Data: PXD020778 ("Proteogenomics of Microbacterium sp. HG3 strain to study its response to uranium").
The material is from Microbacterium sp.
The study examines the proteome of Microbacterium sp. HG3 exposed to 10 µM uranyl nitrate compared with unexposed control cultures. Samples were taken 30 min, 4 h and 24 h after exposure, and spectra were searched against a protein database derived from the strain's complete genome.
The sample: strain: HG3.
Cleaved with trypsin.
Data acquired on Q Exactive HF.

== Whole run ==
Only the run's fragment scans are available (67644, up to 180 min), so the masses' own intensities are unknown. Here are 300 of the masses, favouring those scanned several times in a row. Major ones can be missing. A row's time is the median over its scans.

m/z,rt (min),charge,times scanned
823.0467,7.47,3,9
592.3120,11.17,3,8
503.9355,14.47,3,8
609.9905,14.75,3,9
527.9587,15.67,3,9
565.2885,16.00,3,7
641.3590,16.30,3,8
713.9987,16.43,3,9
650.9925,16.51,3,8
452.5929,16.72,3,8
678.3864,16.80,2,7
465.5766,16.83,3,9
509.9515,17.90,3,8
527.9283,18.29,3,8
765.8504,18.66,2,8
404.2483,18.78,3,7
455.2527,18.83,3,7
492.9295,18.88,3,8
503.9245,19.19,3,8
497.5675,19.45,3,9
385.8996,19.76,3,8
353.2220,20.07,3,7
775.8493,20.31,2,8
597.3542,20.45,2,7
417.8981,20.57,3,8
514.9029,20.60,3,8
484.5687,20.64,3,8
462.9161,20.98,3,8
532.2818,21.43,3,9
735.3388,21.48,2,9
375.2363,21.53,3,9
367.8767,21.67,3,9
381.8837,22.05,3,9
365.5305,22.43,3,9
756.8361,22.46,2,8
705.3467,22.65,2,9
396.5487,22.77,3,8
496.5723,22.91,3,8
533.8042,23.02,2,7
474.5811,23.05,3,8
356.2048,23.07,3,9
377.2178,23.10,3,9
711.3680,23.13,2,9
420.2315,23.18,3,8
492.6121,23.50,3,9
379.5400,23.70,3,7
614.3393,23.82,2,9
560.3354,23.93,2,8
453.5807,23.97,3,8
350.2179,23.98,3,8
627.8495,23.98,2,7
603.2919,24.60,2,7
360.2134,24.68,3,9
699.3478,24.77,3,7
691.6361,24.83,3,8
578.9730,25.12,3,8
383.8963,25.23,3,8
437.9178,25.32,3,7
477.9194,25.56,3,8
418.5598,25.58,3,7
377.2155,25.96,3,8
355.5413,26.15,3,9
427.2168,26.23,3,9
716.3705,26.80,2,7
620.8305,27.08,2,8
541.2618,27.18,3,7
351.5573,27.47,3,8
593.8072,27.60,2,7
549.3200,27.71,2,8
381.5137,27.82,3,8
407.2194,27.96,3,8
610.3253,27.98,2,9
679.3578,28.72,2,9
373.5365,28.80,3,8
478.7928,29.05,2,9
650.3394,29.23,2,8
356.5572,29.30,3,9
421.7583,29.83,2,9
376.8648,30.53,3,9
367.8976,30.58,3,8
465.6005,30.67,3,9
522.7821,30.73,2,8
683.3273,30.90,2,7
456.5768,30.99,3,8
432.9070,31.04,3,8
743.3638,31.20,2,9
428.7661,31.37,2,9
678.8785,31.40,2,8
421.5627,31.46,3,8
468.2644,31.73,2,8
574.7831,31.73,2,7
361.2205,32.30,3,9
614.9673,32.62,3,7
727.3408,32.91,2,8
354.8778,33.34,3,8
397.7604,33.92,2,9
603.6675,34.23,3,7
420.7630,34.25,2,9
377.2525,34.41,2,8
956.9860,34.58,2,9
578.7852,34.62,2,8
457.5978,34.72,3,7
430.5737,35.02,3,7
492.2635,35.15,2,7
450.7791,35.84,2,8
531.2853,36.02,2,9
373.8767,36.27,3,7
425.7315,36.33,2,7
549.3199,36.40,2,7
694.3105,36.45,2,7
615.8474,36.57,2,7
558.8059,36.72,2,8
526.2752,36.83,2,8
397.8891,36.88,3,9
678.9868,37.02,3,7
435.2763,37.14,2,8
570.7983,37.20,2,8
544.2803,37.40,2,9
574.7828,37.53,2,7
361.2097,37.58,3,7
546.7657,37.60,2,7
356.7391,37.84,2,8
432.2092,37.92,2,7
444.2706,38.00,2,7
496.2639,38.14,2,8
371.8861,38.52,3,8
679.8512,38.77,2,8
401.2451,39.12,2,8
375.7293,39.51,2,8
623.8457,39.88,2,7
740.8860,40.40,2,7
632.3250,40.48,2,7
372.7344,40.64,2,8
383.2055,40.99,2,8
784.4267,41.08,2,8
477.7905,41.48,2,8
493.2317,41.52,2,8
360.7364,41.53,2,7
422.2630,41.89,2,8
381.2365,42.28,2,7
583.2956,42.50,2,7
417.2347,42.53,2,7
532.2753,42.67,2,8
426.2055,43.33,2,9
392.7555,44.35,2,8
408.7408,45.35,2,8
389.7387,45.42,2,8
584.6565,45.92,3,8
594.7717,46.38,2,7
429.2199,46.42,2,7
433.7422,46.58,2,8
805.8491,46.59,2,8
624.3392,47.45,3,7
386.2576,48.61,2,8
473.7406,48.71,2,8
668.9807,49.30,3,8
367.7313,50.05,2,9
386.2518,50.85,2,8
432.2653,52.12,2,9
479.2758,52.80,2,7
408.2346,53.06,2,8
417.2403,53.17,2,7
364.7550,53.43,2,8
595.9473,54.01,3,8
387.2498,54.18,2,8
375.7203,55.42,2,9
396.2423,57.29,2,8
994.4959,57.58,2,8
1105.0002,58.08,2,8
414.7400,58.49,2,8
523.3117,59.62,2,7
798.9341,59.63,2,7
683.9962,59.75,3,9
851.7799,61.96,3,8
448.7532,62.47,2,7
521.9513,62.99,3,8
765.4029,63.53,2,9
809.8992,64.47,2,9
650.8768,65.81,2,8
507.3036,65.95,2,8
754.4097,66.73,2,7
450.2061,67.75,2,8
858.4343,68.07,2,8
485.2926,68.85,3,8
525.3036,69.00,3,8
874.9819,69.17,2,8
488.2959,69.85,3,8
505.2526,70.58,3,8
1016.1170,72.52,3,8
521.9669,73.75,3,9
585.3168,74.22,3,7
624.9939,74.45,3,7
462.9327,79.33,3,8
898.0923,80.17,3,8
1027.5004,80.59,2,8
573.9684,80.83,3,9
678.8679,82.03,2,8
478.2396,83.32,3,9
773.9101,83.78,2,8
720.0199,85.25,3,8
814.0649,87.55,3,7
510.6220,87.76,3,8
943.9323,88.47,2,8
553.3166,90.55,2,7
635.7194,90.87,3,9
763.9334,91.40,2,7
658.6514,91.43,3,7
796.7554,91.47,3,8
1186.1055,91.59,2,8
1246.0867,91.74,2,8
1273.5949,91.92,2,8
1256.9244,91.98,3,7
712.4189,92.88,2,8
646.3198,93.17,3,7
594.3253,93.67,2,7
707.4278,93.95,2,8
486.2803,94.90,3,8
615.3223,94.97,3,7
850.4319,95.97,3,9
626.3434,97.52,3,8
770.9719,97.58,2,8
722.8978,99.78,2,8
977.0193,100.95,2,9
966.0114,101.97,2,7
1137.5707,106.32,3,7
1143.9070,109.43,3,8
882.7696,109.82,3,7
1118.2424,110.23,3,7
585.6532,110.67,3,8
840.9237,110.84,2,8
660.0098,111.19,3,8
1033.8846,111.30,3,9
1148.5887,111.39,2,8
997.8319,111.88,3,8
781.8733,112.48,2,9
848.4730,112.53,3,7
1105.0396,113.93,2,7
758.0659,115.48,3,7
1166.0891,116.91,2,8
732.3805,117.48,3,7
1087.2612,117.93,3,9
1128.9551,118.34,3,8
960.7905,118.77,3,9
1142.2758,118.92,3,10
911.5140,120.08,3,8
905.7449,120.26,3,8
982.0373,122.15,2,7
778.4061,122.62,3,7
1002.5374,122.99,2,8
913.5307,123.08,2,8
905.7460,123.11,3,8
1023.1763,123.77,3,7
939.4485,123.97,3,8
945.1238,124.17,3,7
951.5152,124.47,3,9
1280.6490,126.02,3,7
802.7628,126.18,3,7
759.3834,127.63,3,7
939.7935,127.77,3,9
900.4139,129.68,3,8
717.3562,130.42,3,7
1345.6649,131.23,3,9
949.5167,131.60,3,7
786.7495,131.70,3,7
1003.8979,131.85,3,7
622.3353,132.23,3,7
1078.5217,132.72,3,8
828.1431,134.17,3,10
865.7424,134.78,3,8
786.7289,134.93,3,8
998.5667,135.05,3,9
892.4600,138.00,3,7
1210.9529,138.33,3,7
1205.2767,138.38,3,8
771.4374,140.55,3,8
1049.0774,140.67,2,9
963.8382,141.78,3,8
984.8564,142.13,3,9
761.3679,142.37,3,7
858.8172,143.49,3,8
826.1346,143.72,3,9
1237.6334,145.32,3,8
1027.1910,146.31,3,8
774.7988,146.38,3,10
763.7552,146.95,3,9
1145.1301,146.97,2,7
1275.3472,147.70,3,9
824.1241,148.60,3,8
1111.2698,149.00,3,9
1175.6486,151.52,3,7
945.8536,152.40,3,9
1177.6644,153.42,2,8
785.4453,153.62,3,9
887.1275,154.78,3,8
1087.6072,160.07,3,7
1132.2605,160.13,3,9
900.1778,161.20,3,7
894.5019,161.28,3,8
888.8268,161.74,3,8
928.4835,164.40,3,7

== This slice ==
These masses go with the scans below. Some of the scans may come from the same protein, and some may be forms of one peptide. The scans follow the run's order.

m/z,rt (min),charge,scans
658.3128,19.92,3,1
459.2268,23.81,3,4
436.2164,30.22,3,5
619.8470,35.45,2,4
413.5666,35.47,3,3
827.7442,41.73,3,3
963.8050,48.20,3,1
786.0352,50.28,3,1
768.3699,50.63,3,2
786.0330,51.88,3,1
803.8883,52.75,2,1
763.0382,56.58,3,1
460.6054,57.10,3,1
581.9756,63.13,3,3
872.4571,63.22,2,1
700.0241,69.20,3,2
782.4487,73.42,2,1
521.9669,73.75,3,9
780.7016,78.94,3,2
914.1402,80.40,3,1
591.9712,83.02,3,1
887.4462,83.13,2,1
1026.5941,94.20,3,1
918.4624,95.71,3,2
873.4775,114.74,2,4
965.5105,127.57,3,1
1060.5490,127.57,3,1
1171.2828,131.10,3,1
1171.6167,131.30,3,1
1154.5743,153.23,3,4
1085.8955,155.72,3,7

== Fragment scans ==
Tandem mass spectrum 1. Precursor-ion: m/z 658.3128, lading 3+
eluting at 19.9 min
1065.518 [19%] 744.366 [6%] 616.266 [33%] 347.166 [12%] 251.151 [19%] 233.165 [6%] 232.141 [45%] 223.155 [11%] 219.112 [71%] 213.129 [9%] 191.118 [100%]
Leading candidate: AFLGDSPM[+15.9949]VASHKGPDDGR (confidence 0.90)
Protein: Histidine ammonia-lyase (hutH, A0AAJ6ANP9, Microbacterium maritypicum)
Fragment annotation: y2 = 232.141, y3 = 347.166, y6 = 616.266, y7 = 744.366, b2 = 219.112, a2 = 191.118

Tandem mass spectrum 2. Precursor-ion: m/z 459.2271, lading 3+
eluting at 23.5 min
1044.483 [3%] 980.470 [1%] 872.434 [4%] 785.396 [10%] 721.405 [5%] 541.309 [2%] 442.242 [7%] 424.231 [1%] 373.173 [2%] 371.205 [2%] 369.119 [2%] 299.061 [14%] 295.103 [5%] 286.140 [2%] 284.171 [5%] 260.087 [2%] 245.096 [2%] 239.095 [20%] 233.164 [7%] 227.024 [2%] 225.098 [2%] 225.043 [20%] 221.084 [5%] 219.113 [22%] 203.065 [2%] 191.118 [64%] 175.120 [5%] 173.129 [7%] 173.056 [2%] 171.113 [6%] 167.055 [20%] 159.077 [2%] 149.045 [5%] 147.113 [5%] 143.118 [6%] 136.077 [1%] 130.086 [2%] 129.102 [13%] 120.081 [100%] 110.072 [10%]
Leading candidate: AFLGDSPM[+15.9949]VASHK (confidence 0.99)
Protein: Histidine ammonia-lyase (hutH, A0AAJ6ANP9, Microbacterium maritypicum)
Fragment annotation: y1 = 147.113, y2 = 284.171, y3 = 371.205, y4 = 442.242, y5 = 541.309, y7 = 785.396, y8 = 872.434, y10 = 1044.483, b2 = 219.113, y1-H2O = 129.102, y1-NH3 = 130.086, y4-H2O = 424.231, y7-CH4SO = 721.405, a2 = 191.118, internal LG-CO = 143.118, internal AS = 159.077, internal LG = 171.113, internal GD = 173.056, internal DS = 203.065, internal SH = 225.098, internal PM[+15.9949] = 245.096, internal GDS = 260.087, internal LGD = 286.140, internal LGDS = 373.173, H immonium = 110.072, F immonium = 120.081

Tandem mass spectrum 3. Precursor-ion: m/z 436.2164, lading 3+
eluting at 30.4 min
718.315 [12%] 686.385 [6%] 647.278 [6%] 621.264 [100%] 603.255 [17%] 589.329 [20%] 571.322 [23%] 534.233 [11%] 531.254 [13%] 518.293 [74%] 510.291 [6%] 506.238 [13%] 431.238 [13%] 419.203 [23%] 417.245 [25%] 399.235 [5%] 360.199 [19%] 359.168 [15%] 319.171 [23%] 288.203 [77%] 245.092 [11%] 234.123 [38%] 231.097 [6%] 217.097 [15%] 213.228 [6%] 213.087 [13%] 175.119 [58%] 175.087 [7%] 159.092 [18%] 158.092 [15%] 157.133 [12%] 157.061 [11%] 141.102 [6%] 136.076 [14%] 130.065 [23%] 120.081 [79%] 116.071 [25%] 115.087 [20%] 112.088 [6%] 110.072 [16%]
Leading candidate: SDRFDPATEIR (confidence 0.99)
Fragment annotation: y1 = 175.119, y2 = 288.203, y3 = 417.245, y4 = 518.293, y5 = 589.329, y6 = 686.385, b3 = 359.168, b4 = 506.238, b5 = 621.264, b6 = 718.315, y1-NH3 = 158.092, y3-H2O = 399.235, y5-H2O = 571.322, b5-H2O = 603.255, internal DP = 213.087, internal TE = 231.097, internal DRF = 419.203, internal DRFD = 534.233, R-NH3 immonium = 112.088, F immonium = 120.081

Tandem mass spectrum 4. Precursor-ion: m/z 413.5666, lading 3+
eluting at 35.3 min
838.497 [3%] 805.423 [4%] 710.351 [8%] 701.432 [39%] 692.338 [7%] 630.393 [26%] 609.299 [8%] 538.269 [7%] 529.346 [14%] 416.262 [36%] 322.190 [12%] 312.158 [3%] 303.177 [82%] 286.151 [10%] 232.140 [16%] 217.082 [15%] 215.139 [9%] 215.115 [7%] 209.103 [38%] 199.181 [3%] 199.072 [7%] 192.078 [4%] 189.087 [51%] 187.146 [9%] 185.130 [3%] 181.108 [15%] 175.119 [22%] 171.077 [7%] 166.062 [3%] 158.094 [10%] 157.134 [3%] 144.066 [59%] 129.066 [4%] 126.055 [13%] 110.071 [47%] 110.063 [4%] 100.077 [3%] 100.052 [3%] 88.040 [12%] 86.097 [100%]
Leading candidate: DTLAHATLIAGR (confidence 0.99)
Protein: Histidine ammonia-lyase (hutH, A0AAJ6ANP9, Microbacterium maritypicum)
Fragment annotation: y1 = 175.119, y2 = 232.140, y3 = 303.177, y4 = 416.262, y5 = 529.346, y6 = 630.393, y7 = 701.432, y8 = 838.497, b2 = 217.082, b6 = 609.299, b7 = 710.351, y1-NH3 = 158.094, y2-NH3 = 215.115, y3-NH3 = 286.151, b2-H2O = 199.072, b3-H2O = 312.158, b7-H2O = 692.338, b8-H2O = 805.423, a1 = 88.040, a2 = 189.087, internal AG = 129.066, internal LA-CO = 157.134, internal AH-CO = 181.108, internal LA = 185.130, internal TL-CO = 187.146, internal AH = 209.103, internal TL = 215.139, internal LAH = 322.190, L/I immonium = 86.097, H immonium = 110.071

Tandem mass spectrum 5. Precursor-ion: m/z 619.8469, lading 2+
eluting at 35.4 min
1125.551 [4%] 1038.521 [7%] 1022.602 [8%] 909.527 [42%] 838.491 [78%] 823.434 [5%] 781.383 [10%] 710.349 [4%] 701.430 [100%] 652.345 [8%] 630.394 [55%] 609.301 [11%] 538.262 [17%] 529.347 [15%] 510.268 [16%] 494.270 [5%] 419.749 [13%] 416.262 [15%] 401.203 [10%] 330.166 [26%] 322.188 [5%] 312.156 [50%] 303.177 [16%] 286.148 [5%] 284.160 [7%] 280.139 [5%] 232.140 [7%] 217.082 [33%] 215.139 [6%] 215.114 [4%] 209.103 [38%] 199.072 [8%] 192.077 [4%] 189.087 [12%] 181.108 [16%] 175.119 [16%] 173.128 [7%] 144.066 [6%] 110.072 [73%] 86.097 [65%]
Same neutral mass as scan 4, in a different charge state and at about the same time. The peaks in common include scan 4's y1, y2, y3, y4, y5, y6, y7 and y8.
Leading candidate: DTLAHATLIAGR (confidence 0.99)
Protein: Histidine ammonia-lyase (hutH, A0AAJ6ANP9, Microbacterium maritypicum)
Fragment annotation: y1 = 175.119, y2 = 232.140, y3 = 303.177, y4 = 416.262, y5 = 529.347, y6 = 630.394, y7 = 701.430, y8 = 838.491, y8++ = 419.749, y9 = 909.527, y10 = 1022.602, b2 = 217.082, b3 = 330.166, b4 = 401.203, b5 = 538.262, b6 = 609.301, b7 = 710.349, b8 = 823.434, y2-NH3 = 215.114, y3-NH3 = 286.148, b2-H2O = 199.072, b3-H2O = 312.156, a2 = 189.087, a5 = 510.268, internal AH-CO = 181.108, internal AH = 209.103, internal TL = 215.139, internal AHA = 280.139, internal LAH = 322.188, L/I immonium = 86.097, H immonium = 110.072

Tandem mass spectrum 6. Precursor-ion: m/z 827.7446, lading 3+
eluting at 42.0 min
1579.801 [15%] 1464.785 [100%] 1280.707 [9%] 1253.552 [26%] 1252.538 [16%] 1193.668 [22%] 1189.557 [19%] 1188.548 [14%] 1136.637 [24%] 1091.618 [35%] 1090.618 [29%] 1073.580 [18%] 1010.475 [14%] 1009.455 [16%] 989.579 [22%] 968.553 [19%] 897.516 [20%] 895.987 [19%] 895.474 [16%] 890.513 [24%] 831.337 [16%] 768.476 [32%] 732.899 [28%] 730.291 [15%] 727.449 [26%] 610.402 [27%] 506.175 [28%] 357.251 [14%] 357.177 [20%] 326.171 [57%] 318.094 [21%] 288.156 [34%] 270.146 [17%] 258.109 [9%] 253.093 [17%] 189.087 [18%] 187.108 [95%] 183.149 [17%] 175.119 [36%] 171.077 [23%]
Leading candidate: SVTSSDDPIDPSSGPAAESAPRPLK (confidence 0.99)
Fragment annotation: y3 = 357.251, y5 = 610.402, y7 = 768.476, y8 = 897.516, y9 = 968.553, y11 = 1136.637, y12 = 1193.668, y13 = 1280.707, y15 = 1464.785, y15++ = 732.899, y16 = 1579.801, y18++ = 895.474, b2 = 187.108, b3 = 288.156, b3-H2O = 270.146, b4-H2O = 357.177, internal TS-H2O = 171.077, internal TS = 189.087, internal SDD = 318.094, internal DPI = 326.171

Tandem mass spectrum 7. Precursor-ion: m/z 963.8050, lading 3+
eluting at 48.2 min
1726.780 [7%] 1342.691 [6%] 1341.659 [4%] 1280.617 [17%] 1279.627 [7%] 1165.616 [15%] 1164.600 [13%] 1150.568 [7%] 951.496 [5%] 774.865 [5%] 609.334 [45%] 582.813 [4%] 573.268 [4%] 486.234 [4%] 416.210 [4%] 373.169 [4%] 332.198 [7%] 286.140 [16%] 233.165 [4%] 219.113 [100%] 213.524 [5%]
Leading candidate: AFLGDSPMVASHKGPDDGRVQDAYSLR (confidence 0.90)
Protein: Histidine ammonia-lyase (hutH, A0AAJ6ANP9, Microbacterium maritypicum)
Fragment annotation: y5 = 609.334, y8 = 951.496, y10 = 1164.600, y10++ = 582.813, y11 = 1279.627, y14++ = 774.865, b2 = 219.113, b3 = 332.198, b13 = 1341.659, b5-H2O = 486.234, b6-H2O = 573.268, internal LGD = 286.140, internal LGDS = 373.169

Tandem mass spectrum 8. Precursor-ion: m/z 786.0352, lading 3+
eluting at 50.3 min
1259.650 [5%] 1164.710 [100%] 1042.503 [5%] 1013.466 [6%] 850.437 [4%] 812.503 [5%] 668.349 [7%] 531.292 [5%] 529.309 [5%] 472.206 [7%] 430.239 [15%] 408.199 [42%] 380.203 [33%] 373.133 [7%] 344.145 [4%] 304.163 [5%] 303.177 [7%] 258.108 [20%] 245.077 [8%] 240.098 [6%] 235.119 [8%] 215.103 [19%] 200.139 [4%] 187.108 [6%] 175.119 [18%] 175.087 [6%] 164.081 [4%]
Leading candidate: VDEQVSGNDELQQM[+15.9949]VHNLER (confidence 0.90)
Fragment annotation: y1 = 175.119, y2 = 304.163, y4 = 531.292, y5 = 668.349, y8 = 1042.503, b2 = 215.103, b3 = 344.145, b4 = 472.206, a2 = 187.108, internal DEQ = 373.133
Likely interfering peptide: AAAGHPAALLAVVPTGR, 2+, precursor 786.45. Ions: b5 = 408.199, y4 = 430.239, y5 = 529.309, y8 = 812.503, y12 = 1164.710

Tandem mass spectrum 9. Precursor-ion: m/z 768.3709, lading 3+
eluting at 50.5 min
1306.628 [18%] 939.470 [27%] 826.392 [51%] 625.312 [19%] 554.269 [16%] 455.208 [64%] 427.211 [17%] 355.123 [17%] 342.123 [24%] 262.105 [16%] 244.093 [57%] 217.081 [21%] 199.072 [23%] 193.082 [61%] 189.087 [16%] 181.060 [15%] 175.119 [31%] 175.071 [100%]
Leading candidate: M[+15.9949]GHLVASNIVDASREAGAVESSS (confidence 0.90)
Fragment annotation: y2 = 193.082, b3 = 342.123, b4 = 455.208, b5 = 554.269, b6 = 625.312, b8 = 826.392, b9 = 939.470, y2-H2O = 175.071, y3-H2O = 262.105, a4 = 427.211, internal ES-CO = 189.087, internal ES-H2O = 199.072, internal ES = 217.081

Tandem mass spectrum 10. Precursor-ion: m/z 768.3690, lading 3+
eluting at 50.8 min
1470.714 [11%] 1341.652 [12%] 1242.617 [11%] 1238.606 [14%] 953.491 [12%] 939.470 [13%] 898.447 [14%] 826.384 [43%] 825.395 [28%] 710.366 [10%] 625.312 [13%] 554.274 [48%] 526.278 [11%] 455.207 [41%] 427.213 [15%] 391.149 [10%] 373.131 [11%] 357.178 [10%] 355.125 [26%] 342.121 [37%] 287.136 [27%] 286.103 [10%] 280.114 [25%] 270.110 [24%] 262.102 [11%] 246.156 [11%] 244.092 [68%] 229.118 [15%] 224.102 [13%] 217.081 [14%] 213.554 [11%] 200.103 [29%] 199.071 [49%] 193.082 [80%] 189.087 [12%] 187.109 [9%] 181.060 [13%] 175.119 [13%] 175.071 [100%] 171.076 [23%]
Same precursor as scan 9 and at about the same time. Recurring here: that scan's b3, b4, b5, b6, b8, b9 and y2.
Leading candidate: M[+15.9949]GHLVASNIVDASREAGAVESSS (confidence 0.90)
Fragment annotation: y2 = 193.082, y3 = 280.114, b3 = 342.121, b4 = 455.207, b5 = 554.274, b6 = 625.312, b8 = 826.384, b9 = 939.470, b18++ = 898.447, y2-H2O = 175.071, y3-H2O = 262.102, y4-H2O = 391.149, a4 = 427.213, a5 = 526.278, internal ES-CO = 189.087, internal ES-H2O = 199.071, internal AGA = 200.103, internal ES = 217.081, internal VE = 229.118, internal GAVE = 357.178

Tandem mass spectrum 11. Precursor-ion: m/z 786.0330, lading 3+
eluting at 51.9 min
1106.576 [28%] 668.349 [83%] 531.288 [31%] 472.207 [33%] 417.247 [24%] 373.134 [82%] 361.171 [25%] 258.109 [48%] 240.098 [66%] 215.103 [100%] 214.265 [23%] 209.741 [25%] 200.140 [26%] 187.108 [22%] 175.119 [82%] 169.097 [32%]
Same precursor as scan 8, but 2 min later. Shared peaks include scan 8's b2, b4, y1, y4 and y5.
Leading candidate: VDEQVSGNDELQQM[+15.9949]VHNLER (confidence 0.90)
Fragment annotation: y1 = 175.119, y3 = 417.247, y4 = 531.288, y5 = 668.349, b2 = 215.103, b4 = 472.207, y9-CH4SO = 1106.576, a2 = 187.108, internal EQ-H2O = 240.098, internal EQ = 258.109, internal DEQ = 373.134

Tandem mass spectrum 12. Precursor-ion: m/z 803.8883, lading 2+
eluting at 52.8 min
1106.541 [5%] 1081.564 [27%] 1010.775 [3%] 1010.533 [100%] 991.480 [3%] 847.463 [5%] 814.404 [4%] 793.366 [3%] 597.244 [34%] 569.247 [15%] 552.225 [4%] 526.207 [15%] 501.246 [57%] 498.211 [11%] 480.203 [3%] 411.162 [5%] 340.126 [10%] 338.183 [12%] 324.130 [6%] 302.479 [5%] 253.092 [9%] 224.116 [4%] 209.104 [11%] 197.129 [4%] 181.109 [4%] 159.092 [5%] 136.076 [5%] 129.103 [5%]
Leading candidate: WSDHAPVVVDYRY (confidence 0.99)
Protein: Exodeoxyribonuclease III (F6W70_15105, A0AAD3ZYR8, Microbacterium maritypicum)
Fragment annotation: y2 = 338.183, y3 = 501.246, y6 = 814.404, y8 = 1010.533, y9 = 1081.564, b4 = 526.207, b5 = 597.244, b7 = 793.366, b10 = 1106.541, a4 = 498.211, a5 = 569.247, internal HA-CO = 181.109, internal PV = 197.129, internal HA = 209.104, internal DH = 253.092, internal DHA = 324.130, internal SDH = 340.126, internal SDHA = 411.162, Y immonium = 136.076, W immonium = 159.092

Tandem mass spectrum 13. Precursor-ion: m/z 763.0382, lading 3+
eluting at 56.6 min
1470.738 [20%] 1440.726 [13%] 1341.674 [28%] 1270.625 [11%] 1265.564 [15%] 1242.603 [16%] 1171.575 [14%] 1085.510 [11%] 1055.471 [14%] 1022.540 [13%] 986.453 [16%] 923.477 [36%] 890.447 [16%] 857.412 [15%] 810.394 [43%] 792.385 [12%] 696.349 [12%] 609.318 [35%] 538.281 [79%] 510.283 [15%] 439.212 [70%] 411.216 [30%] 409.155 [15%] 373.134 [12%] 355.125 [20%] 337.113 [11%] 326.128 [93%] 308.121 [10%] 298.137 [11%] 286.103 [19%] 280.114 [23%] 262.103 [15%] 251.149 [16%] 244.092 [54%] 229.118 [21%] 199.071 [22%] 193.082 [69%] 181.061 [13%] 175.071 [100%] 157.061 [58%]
Relative to scan 10, this peptide measures about 15.99 Da lighter. The peaks in common include that scan's y2 and y3. Shifted by that mass: that scan's b3 to 326.128, b4 to 439.212, b5 to 538.281, b6 to 609.318, b8 to 810.394.
Leading candidate: MGHLVASNIVDASREAGAVESSS (confidence 0.99)
Fragment annotation: y2 = 193.082, y3 = 280.114, y4 = 409.155, y13 = 1265.564, b3 = 326.128, b4 = 439.212, b5 = 538.281, b6 = 609.318, b7 = 696.349, b8 = 810.394, b9 = 923.477, b10 = 1022.540, b18++ = 890.447, y2-H2O = 175.071, y3-H2O = 262.103, b3-H2O = 308.121, b8-H2O = 792.385, a4 = 411.216, a5 = 510.283, internal VE = 229.118, internal HL = 251.149

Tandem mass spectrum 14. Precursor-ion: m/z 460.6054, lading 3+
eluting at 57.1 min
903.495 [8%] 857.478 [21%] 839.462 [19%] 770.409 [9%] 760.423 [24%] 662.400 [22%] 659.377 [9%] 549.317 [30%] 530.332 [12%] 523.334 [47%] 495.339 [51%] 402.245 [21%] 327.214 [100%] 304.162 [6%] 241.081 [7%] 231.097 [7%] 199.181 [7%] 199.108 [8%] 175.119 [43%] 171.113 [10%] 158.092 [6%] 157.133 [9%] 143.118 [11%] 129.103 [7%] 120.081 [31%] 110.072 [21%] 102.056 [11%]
Leading candidate: RGLPVPTEILER (confidence 0.99)
Fragment annotation: y1 = 175.119, y2 = 304.162, y4 = 530.332, y5 = 659.377, y6 = 760.423, y7 = 857.478, b3 = 327.214, b5 = 523.334, y1-NH3 = 158.092, y7-H2O = 839.462, a5 = 495.339, internal GL-CO = 143.118, internal GL = 171.113, internal PT = 199.108, internal TE = 231.097, E immonium = 102.056

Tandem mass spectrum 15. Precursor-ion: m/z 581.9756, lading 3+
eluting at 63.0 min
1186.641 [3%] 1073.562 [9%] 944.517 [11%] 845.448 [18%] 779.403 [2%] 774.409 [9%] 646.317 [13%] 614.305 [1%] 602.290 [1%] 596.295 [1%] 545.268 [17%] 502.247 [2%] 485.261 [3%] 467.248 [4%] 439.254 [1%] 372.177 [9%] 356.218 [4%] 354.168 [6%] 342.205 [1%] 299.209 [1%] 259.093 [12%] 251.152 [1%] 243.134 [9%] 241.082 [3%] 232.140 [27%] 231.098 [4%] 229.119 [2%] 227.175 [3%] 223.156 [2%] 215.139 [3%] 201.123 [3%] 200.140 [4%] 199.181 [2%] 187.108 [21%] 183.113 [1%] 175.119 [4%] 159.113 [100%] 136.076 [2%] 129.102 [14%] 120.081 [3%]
Leading candidate: SVEELLEVAKTPTDGR (confidence 0.99)
Fragment annotation: y1 = 175.119, y2 = 232.140, y5 = 545.268, y6 = 646.317, y7 = 774.409, y8 = 845.448, y9 = 944.517, y10 = 1073.562, y11 = 1186.641, y14++ = 779.403, b2 = 187.108, a2 = 159.113, internal LL-CO = 199.181, internal AK = 200.140, internal VE-CO = 201.123, internal EL-CO = 215.139, internal LL = 227.175, internal VE = 229.119, internal EE-CO = 231.098, internal EE-H2O = 241.082, internal EL = 243.134, internal EE = 259.093, internal VAK = 299.209, internal LEV = 342.205, internal EEL-H2O = 354.168, internal ELL = 356.218, internal EEL = 372.177, internal EELL = 485.261

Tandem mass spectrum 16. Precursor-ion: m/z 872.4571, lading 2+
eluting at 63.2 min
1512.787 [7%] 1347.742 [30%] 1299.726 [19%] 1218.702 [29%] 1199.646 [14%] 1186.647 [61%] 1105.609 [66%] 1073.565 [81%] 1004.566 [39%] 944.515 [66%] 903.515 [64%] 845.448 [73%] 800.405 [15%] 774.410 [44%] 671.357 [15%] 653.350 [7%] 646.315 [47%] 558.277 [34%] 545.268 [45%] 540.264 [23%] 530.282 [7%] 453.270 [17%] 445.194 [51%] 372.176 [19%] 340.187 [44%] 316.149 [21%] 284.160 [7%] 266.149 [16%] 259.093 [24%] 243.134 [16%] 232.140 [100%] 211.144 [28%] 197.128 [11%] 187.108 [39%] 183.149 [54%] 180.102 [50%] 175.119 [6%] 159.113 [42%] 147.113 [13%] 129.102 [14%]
Same neutral mass as scan 15, in a different charge state and at about the same time. Shared peaks include scan 15's y2, y5, y6, y7, y8, y9, y10 and y11.
Leading candidate: SVEELLEVAKTPTDGR (confidence 0.99)
Fragment annotation: y1 = 175.119, y2 = 232.140, y5 = 545.268, y6 = 646.315, y7 = 774.410, y8 = 845.448, y9 = 944.515, y10 = 1073.565, y11 = 1186.647, y12 = 1299.726, b2 = 187.108, b3 = 316.149, b4 = 445.194, b5 = 558.277, b6 = 671.357, b7 = 800.405, b11 = 1199.646, b14 = 1512.787, b5-H2O = 540.264, b6-H2O = 653.350, a2 = 159.113, a5 = 530.282, internal EL = 243.134, internal EE = 259.093, internal EEL = 372.176
Likely interfering peptide: VSPIEITTPVTTTTGVK, 2+, precursor 872.49. Ions: y1 = 147.113, b3 = 284.160, y9 = 903.515, y10 = 1004.566, y11 = 1105.609, y12 = 1218.702, y13 = 1347.742

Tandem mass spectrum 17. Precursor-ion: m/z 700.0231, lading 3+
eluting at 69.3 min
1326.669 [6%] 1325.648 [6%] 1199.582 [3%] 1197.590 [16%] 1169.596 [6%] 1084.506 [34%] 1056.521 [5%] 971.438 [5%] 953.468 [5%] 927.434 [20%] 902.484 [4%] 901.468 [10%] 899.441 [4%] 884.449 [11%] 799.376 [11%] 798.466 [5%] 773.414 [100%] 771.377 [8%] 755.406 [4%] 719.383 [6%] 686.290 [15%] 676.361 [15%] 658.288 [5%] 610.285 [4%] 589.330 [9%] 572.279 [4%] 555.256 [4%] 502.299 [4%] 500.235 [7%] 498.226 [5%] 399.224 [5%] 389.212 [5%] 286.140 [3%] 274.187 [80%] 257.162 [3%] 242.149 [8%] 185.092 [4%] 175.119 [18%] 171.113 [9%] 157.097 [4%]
Leading candidate: IGLDPREDGMIQPSSIDVR (confidence 0.98)
Fragment annotation: y1 = 175.119, y2 = 274.187, y3 = 389.212, y4 = 502.299, y5 = 589.330, y6 = 676.361, y7 = 773.414, y8 = 901.468, b2 = 171.113, b4 = 399.224, b9 = 953.468, b10 = 1084.506, b11 = 1197.590, b12 = 1325.648, y2-NH3 = 257.162, y7-H2O = 755.406, y8-NH3 = 884.449, a11 = 1169.596, internal PS-CO = 157.097, internal PS = 185.092, internal IQ = 242.149, internal GLD = 286.140, internal DPRE = 498.226, internal PSSID = 500.235, internal PREDGM = 686.290

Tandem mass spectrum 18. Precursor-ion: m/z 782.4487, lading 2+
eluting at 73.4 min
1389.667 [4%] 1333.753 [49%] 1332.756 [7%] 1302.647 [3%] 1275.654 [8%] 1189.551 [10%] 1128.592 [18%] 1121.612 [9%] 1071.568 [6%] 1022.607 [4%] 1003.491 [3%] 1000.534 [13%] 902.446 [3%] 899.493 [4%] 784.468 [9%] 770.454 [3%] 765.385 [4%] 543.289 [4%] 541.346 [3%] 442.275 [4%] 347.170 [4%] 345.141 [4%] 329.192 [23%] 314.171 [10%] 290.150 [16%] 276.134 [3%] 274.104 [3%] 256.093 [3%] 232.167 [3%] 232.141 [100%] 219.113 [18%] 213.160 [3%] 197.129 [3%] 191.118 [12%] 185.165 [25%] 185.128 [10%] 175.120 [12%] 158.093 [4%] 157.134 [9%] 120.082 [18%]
Leading candidate: AIEIPRDLLPVDGR (confidence 0.90)
Fragment annotation: y1 = 175.120, y2 = 232.141, y3 = 347.170, y5 = 543.289, b2 = 185.128, b3 = 314.171, b12 = 1332.756, y1-NH3 = 158.093, a2 = 157.134
Likely interfering peptide: VIDSAAATDLSLGETHASFLDGR, 3+, precursor 782.73. Ions: b2 = 213.160, y7 = 765.385, y8 = 902.446, y9 = 1003.491, y12 = 1302.647

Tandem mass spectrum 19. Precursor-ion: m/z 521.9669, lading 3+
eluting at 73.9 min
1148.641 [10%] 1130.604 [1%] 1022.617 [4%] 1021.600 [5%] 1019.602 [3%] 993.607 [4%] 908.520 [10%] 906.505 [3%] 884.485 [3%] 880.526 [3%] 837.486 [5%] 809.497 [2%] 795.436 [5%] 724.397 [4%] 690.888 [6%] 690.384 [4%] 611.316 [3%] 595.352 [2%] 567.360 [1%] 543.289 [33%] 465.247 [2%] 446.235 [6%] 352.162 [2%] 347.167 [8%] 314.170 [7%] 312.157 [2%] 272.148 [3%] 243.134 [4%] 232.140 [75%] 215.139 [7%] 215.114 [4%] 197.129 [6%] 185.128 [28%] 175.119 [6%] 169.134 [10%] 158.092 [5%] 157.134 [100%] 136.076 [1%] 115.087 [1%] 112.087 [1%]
The same neutral mass as scan 18, at another charge. Shared peaks include scan 18's b2, b3, y1, y2, y3 and y5.
Leading candidate: AIEIPRDLLPVDGR (confidence 0.99)
Fragment annotation: y1 = 175.119, y2 = 232.140, y3 = 347.167, y4 = 446.235, y5 = 543.289, y5++ = 272.148, y8 = 884.485, y12++ = 690.384, b2 = 185.128, b3 = 314.170, b7 = 795.436, b8 = 908.520, b9 = 1021.600, y1-NH3 = 158.092, y2-NH3 = 215.114, a2 = 157.134, a8 = 880.526, a9 = 993.607, internal PV-CO = 169.134, internal PV = 197.129, internal IE-CO = 215.139, internal IE = 243.134, internal PVD = 312.157, internal PRDLL = 595.352, R-NH3 immonium = 112.087, y12++ isotope = 690.888

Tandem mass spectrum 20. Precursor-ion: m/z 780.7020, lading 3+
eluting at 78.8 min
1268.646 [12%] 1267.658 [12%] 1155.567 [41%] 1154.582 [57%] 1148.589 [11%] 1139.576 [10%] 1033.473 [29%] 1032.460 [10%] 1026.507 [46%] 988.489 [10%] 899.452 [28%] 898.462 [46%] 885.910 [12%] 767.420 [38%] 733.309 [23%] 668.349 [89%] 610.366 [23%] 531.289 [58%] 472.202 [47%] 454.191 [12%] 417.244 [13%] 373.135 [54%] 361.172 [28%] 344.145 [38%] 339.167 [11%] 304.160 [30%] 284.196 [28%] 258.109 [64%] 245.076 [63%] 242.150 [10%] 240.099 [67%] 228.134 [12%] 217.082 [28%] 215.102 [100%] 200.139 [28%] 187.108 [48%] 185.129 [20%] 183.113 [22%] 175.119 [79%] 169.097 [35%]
Relative to scan 11, the neutral mass is about 15.99 Da lighter. Shared peaks include that scan's b2, b4, y1, y3, y4 and y5.
Leading candidate: VDEQVSGNDELQQMVHNLER (confidence 0.99)
Fragment annotation: y1 = 175.119, y2 = 304.160, y3 = 417.244, y4 = 531.289, y5 = 668.349, y6 = 767.420, y7 = 898.462, y8 = 1026.507, y9 = 1154.582, y10 = 1267.658, b2 = 215.102, b3 = 344.145, b4 = 472.202, b4-H2O = 454.191, a2 = 187.108, internal QV-CO = 200.139, internal DE-CO = 217.082, internal QV = 228.134, internal EQ-H2O = 240.099, internal LQ = 242.150, internal DE = 245.076, internal EQ = 258.109, internal DEQ = 373.135

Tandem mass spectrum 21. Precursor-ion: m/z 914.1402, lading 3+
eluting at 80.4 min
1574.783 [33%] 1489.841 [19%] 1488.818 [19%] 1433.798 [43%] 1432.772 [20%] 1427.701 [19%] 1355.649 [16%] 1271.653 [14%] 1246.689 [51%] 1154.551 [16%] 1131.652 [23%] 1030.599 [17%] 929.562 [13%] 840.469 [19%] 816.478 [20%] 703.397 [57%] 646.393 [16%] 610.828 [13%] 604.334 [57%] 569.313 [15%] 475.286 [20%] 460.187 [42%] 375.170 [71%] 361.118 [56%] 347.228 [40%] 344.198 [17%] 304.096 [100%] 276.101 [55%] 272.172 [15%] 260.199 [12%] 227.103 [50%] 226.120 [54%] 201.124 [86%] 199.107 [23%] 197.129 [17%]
Leading candidate: no peptide assigned

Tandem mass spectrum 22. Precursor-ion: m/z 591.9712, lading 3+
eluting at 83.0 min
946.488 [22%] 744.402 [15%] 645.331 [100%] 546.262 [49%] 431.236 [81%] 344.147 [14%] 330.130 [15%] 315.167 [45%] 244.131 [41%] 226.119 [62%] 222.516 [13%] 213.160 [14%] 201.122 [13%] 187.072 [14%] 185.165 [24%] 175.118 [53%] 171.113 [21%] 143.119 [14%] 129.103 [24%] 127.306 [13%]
Leading candidate: GSVAVDDIATTVVDAANR (confidence 0.90)
Fragment annotation: y1 = 175.118, y4 = 431.236, y5 = 546.262, y6 = 645.331, y7 = 744.402, y9 = 946.488, b3 = 244.131, b4 = 315.167, b3-H2O = 226.119, internal VA-CO = 143.119, internal VA = 171.113, internal DA = 187.072, internal TV = 201.122, internal VDD = 330.130, internal DDI = 344.147

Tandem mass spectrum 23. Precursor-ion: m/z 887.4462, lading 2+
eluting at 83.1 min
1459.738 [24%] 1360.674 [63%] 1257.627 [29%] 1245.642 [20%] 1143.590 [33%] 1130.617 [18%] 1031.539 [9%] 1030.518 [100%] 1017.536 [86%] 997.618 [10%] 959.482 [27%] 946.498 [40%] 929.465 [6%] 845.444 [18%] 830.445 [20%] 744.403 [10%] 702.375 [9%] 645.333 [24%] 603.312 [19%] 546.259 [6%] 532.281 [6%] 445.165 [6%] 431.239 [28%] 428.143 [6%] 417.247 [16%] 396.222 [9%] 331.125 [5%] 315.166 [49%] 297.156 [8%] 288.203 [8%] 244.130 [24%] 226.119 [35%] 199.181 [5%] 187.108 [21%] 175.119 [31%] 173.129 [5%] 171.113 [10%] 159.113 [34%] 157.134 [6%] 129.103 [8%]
Same neutral mass as scan 22, at another charge and at about the same time. Recurring here: that scan's b3, b4, y1, y4, y5, y6, y7 and y9.
Leading candidate: GSVAVDDIATTVVDAANR (confidence 0.90)
Fragment annotation: y1 = 175.119, y4 = 431.239, y5 = 546.259, y6 = 645.333, y7 = 744.403, y8 = 845.444, y9 = 946.498, y10 = 1017.536, y11 = 1130.617, y12 = 1245.642, y13 = 1360.674, y14 = 1459.738, b3 = 244.130, b4 = 315.166, b10 = 929.465, b11 = 1030.518, b3-H2O = 226.119, b4-H2O = 297.156, b5-H2O = 396.222, internal SV-CO = 159.113, internal VA = 171.113, internal SV = 187.108

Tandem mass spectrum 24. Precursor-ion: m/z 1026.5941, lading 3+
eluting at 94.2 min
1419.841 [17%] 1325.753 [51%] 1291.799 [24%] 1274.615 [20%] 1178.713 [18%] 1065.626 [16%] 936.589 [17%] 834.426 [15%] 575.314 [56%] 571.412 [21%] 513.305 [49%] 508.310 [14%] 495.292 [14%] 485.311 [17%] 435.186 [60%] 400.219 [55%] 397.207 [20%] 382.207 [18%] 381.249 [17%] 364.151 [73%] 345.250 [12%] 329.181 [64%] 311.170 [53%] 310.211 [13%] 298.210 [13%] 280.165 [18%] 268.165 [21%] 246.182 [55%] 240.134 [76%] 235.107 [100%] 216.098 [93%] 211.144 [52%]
Leading candidate: SQLALVKDVQKDPVHQIIEHIDLLVVK (confidence 0.99)
Fragment annotation: y2 = 246.182, y3 = 345.250, y5 = 571.412, y8 = 936.589, y9 = 1065.626, y10 = 1178.713, y11 = 1291.799, y12 = 1419.841, b2 = 216.098, b3 = 329.181, b4 = 400.219, b5 = 513.305, b12 = 1325.753, b3-H2O = 311.170, b4-H2O = 382.207, b5-H2O = 495.292, a5 = 485.311, internal LAL = 298.210

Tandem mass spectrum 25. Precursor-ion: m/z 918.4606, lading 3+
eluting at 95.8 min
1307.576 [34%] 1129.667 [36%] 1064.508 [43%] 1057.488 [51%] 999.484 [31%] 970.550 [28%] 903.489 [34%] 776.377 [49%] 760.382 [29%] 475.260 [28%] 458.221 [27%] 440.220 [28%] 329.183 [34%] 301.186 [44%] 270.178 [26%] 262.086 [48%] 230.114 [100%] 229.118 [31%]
Leading candidate: TAGVEVESGEQADAAHALIAGWLTAQR isolated at M+2 (confidence 0.50) or TAGVEVESGEQ[+0.9840]ADAAHALIAGWLTAQR isolated at M+1 (confidence 0.10) or something unlisted (confidence 0.40)
Fragment annotation, taking the likeliest candidate: y4 = 475.260, b3 = 230.114, b4 = 329.183, b5 = 458.221, b5-H2O = 440.220, a4 = 301.186

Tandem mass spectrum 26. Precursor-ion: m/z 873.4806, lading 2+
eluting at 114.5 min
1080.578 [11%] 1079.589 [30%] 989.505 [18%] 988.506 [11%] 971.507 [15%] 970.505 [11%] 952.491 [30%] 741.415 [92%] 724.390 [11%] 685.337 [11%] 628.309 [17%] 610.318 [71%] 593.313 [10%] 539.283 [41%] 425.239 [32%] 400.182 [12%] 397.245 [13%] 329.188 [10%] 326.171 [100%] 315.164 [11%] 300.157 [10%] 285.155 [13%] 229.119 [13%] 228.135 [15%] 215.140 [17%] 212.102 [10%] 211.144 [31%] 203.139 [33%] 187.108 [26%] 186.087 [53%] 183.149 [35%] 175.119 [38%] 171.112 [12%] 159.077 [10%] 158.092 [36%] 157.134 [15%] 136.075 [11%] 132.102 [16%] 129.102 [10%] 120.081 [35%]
Leading candidate: no peptide assigned

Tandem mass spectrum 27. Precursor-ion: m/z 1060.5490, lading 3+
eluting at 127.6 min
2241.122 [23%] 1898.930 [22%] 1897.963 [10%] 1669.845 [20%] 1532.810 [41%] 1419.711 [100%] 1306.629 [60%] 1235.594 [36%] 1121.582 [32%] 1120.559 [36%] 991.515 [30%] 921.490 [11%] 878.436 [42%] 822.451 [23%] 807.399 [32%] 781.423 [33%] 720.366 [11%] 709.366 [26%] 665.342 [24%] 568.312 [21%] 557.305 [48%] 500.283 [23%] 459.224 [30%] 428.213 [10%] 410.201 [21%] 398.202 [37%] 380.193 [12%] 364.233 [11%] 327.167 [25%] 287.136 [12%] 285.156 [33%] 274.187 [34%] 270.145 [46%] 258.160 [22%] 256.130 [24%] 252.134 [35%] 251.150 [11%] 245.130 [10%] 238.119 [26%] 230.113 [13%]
Leading candidate: ASPATQGINVPFVDLHILADELASYGPEVR (confidence 0.99)
Fragment annotation: y2 = 274.187, y4 = 500.283, y5 = 557.305, y6 = 720.366, y7 = 807.399, y8 = 878.436, y9 = 991.515, y10 = 1120.559, y11 = 1235.594, y12 = 1306.629, y13 = 1419.711, y14 = 1532.810, y15 = 1669.845, y17 = 1897.963, b3 = 256.130, b4 = 327.167, b5 = 428.213, b3-H2O = 238.119, b5-H2O = 410.201, b10-H2O = 921.490, internal TQ = 230.113, internal PF = 245.130, internal LH = 251.150, internal PAT-H2O = 252.134, internal PAT = 270.145, internal GIN = 285.156, internal TQG = 287.136, internal LHI = 364.233, internal PATQ = 398.202, internal PFVD = 459.224, internal PATQGI = 568.312, internal PFVDLH = 709.366

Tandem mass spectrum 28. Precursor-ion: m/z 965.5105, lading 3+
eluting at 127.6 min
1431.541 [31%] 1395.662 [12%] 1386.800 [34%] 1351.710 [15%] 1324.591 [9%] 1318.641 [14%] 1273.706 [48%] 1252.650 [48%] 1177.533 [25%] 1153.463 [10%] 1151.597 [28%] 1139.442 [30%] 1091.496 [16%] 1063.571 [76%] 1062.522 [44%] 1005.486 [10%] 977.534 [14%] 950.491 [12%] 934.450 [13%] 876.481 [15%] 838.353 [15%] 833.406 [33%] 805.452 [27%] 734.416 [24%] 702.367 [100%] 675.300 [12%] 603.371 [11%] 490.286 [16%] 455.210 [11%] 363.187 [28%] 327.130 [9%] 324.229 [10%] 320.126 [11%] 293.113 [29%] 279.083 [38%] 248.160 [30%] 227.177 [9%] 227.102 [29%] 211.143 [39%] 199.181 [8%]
Leading candidate: LTIWMHPAIPLILAFDGATMPEIDTK (confidence 0.99)
Fragment annotation: y2 = 248.160, y3 = 363.187, y6 = 702.367, y7 = 833.406, y8 = 934.450, y9 = 1005.486, y10 = 1062.522, y11 = 1177.533, y12 = 1324.591, y13 = 1395.662, b8 = 950.491, b9 = 1063.571, b11 = 1273.706, b12 = 1386.800, internal IP = 211.143, internal PE = 227.102, internal FDG = 320.126, internal IPL = 324.229, internal PEID = 455.210
Likely interfering peptide: M[+15.9949]MPEYGLDGEYELVTSSTAAMLTELK, 3+, precursor 965.78. Ions: b2 = 279.083, y4 = 490.286, y5 = 603.371, y7 = 805.452, y8 = 876.481, y9 = 977.534, b10 = 1139.442, y11 = 1151.597, y12 = 1252.650, y13 = 1351.710, b12 = 1431.541

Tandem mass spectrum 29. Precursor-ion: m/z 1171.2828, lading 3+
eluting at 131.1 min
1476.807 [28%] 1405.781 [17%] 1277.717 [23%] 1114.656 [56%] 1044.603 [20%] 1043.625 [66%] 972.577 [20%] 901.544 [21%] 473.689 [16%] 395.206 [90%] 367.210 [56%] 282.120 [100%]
Leading candidate: SHGLPPFLADEVGVDSGLMIAQYAAAGIVSELKR (confidence 0.90)
Protein: Histidine ammonia-lyase (hutH, A0AAJ6ANP9, Microbacterium maritypicum)
Fragment annotation: y8 = 901.544, y9 = 972.577, y10 = 1043.625, y11 = 1114.656, y12 = 1277.717, y13 = 1405.781, y14 = 1476.807, b3 = 282.120, b4 = 395.206, a4 = 367.210

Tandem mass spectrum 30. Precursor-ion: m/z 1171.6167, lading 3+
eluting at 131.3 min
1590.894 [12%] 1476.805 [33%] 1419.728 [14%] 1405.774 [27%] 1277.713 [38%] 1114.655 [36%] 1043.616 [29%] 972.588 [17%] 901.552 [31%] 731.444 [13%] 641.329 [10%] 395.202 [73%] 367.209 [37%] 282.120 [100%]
Leading candidate: SHGLPPFLADEVGVDSGLMIAQYAAAGIVSELKR isolated at M+1 (confidence 0.90)
Protein: Histidine ammonia-lyase (hutH, A0AAJ6ANP9, Microbacterium maritypicum)
Fragment annotation: y6 = 731.444, y8 = 901.552, y9 = 972.588, y10 = 1043.616, y11 = 1114.655, y12 = 1277.713, y13 = 1405.774, y14 = 1476.805, b3 = 282.120, b4 = 395.202, b14 = 1419.728, a4 = 367.209, internal PPFLAD = 641.329

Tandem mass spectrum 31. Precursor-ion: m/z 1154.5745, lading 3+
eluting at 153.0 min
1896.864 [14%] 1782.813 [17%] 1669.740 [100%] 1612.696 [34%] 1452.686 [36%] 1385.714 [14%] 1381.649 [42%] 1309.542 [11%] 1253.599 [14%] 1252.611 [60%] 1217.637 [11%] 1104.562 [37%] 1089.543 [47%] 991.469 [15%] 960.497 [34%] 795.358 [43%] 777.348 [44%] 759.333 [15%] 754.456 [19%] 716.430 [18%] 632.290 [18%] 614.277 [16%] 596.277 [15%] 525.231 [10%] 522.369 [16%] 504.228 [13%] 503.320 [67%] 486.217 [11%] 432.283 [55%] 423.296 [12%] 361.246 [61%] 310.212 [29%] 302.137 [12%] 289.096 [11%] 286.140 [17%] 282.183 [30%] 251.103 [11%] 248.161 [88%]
Leading candidate: TTTAEGAYPVLLVSYLIGC[+57.0215]AEYEDENVAALTK (confidence 0.99)
Fragment annotation: y2 = 248.161, y3 = 361.246, y4 = 432.283, y5 = 503.320, y7 = 716.430, y9 = 960.497, y10 = 1089.543, y11 = 1252.611, y12 = 1381.649, y13 = 1452.686, y14 = 1612.696, y15 = 1669.740, y16 = 1782.813, b5 = 504.228, b7 = 632.290, b8 = 795.358, b10 = 991.469, b11 = 1104.562, b12 = 1217.637, b3-H2O = 286.140, b5-H2O = 486.217, b7-H2O = 614.277, b8-H2O = 777.348, b14-H2O = 1385.714, internal SY = 251.103, internal GC[+57.0215]A = 289.096, internal TAE = 302.137, internal PVL = 310.212, internal PVLL = 423.296, internal PVLLV = 522.369

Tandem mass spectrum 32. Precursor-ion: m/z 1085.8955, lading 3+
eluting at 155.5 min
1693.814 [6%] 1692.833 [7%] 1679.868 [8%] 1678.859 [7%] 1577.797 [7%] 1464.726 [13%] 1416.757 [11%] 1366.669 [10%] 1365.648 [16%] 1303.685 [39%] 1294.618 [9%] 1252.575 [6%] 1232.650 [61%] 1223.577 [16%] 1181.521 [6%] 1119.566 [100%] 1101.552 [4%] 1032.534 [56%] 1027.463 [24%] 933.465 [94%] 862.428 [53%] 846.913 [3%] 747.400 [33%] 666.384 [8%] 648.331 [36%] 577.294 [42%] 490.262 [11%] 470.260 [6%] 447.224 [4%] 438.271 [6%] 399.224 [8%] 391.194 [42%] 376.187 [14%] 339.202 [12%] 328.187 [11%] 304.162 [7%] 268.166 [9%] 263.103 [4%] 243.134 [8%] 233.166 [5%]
Leading candidate: IESNGNFHGAPVAAVLDFLAISVADVASVSER (confidence 0.99)
Protein: Histidine ammonia-lyase (hutH, A0AAJ6ANP9, Microbacterium maritypicum)
Fragment annotation: y2 = 304.162, y3 = 391.194, y4 = 490.262, y5 = 577.294, y6 = 648.331, y7 = 747.400, y8 = 862.428, y9 = 933.465, y10 = 1032.534, y11 = 1119.566, y12 = 1232.650, y13 = 1303.685, y14 = 1416.757, y16 = 1678.859, b2 = 243.134, b10 = 1027.463, b12 = 1223.577, b13 = 1294.618, b14 = 1365.648, b15 = 1464.726, b16 = 1577.797, b17 = 1692.833, b17++ = 846.913, y11-H2O = 1101.552, internal DF = 263.103, internal APV = 268.166, internal VLD = 328.187, internal APVA = 339.202, internal LDF = 376.187, internal AVLD = 399.224, internal PVAAV = 438.271, internal DFLA = 447.224, y16 isotope = 1679.868

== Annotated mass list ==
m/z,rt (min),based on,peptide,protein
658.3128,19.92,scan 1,AFLGDSPM[+15.9949]VASHKGPDDGR,hutH
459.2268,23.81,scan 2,AFLGDSPM[+15.9949]VASHK,hutH
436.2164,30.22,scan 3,SDRFDPATEIR,-
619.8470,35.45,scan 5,DTLAHATLIAGR,hutH
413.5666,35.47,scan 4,DTLAHATLIAGR,hutH
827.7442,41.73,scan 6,SVTSSDDPIDPSSGPAAESAPRPLK,-
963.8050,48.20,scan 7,AFLGDSPMVASHKGPDDGRVQDAYSLR,hutH
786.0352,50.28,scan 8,VDEQVSGNDELQQM[+15.9949]VHNLER,-
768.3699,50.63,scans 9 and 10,M[+15.9949]GHLVASNIVDASREAGAVESSS,-
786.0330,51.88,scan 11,VDEQVSGNDELQQM[+15.9949]VHNLER,-
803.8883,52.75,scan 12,WSDHAPVVVDYRY,Exodeoxyribonuclease III (A0AAD3ZYR8)
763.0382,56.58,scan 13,MGHLVASNIVDASREAGAVESSS,-
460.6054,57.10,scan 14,RGLPVPTEILER,-
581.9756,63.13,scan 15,SVEELLEVAKTPTDGR,-
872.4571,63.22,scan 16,SVEELLEVAKTPTDGR,-
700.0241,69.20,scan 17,IGLDPREDGMIQPSSIDVR,-
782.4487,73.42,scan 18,AIEIPRDLLPVDGR,-
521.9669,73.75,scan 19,AIEIPRDLLPVDGR,-
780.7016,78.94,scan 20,VDEQVSGNDELQQMVHNLER,-
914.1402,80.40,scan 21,unlabelled,-
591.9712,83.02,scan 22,GSVAVDDIATTVVDAANR,-
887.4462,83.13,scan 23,GSVAVDDIATTVVDAANR,-
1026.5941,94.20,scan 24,SQLALVKDVQKDPVHQIIEHIDLLVVK,-
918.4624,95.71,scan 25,TAGVEVESGEQADAAHALIAGWLTAQR isolated at M+2 (only a guess),-
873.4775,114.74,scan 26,unlabelled,-
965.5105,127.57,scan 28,LTIWMHPAIPLILAFDGATMPEIDTK,-
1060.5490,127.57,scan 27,ASPATQGINVPFVDLHILADELASYGPEVR,-
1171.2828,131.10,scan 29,SHGLPPFLADEVGVDSGLMIAQYAAAGIVSELKR,hutH
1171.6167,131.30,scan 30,SHGLPPFLADEVGVDSGLMIAQYAAAGIVSELKR isolated at M+1,hutH
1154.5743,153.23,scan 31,TTTAEGAYPVLLVSYLIGC[+57.0215]AEYEDENVAALTK,-
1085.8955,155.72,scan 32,IESNGNFHGAPVAAVLDFLAISVADVASVSER,hutH

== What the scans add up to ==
- Scans 1, 2, 4, 5, 7, 29, 30 and 32: 6 peptides of Histidine ammonia-lyase (hutH, A0AAJ6ANP9, Microbacterium maritypicum). These scans cover residues 263-289, 300-311, 328-359 and 370-403 of its 513 residues.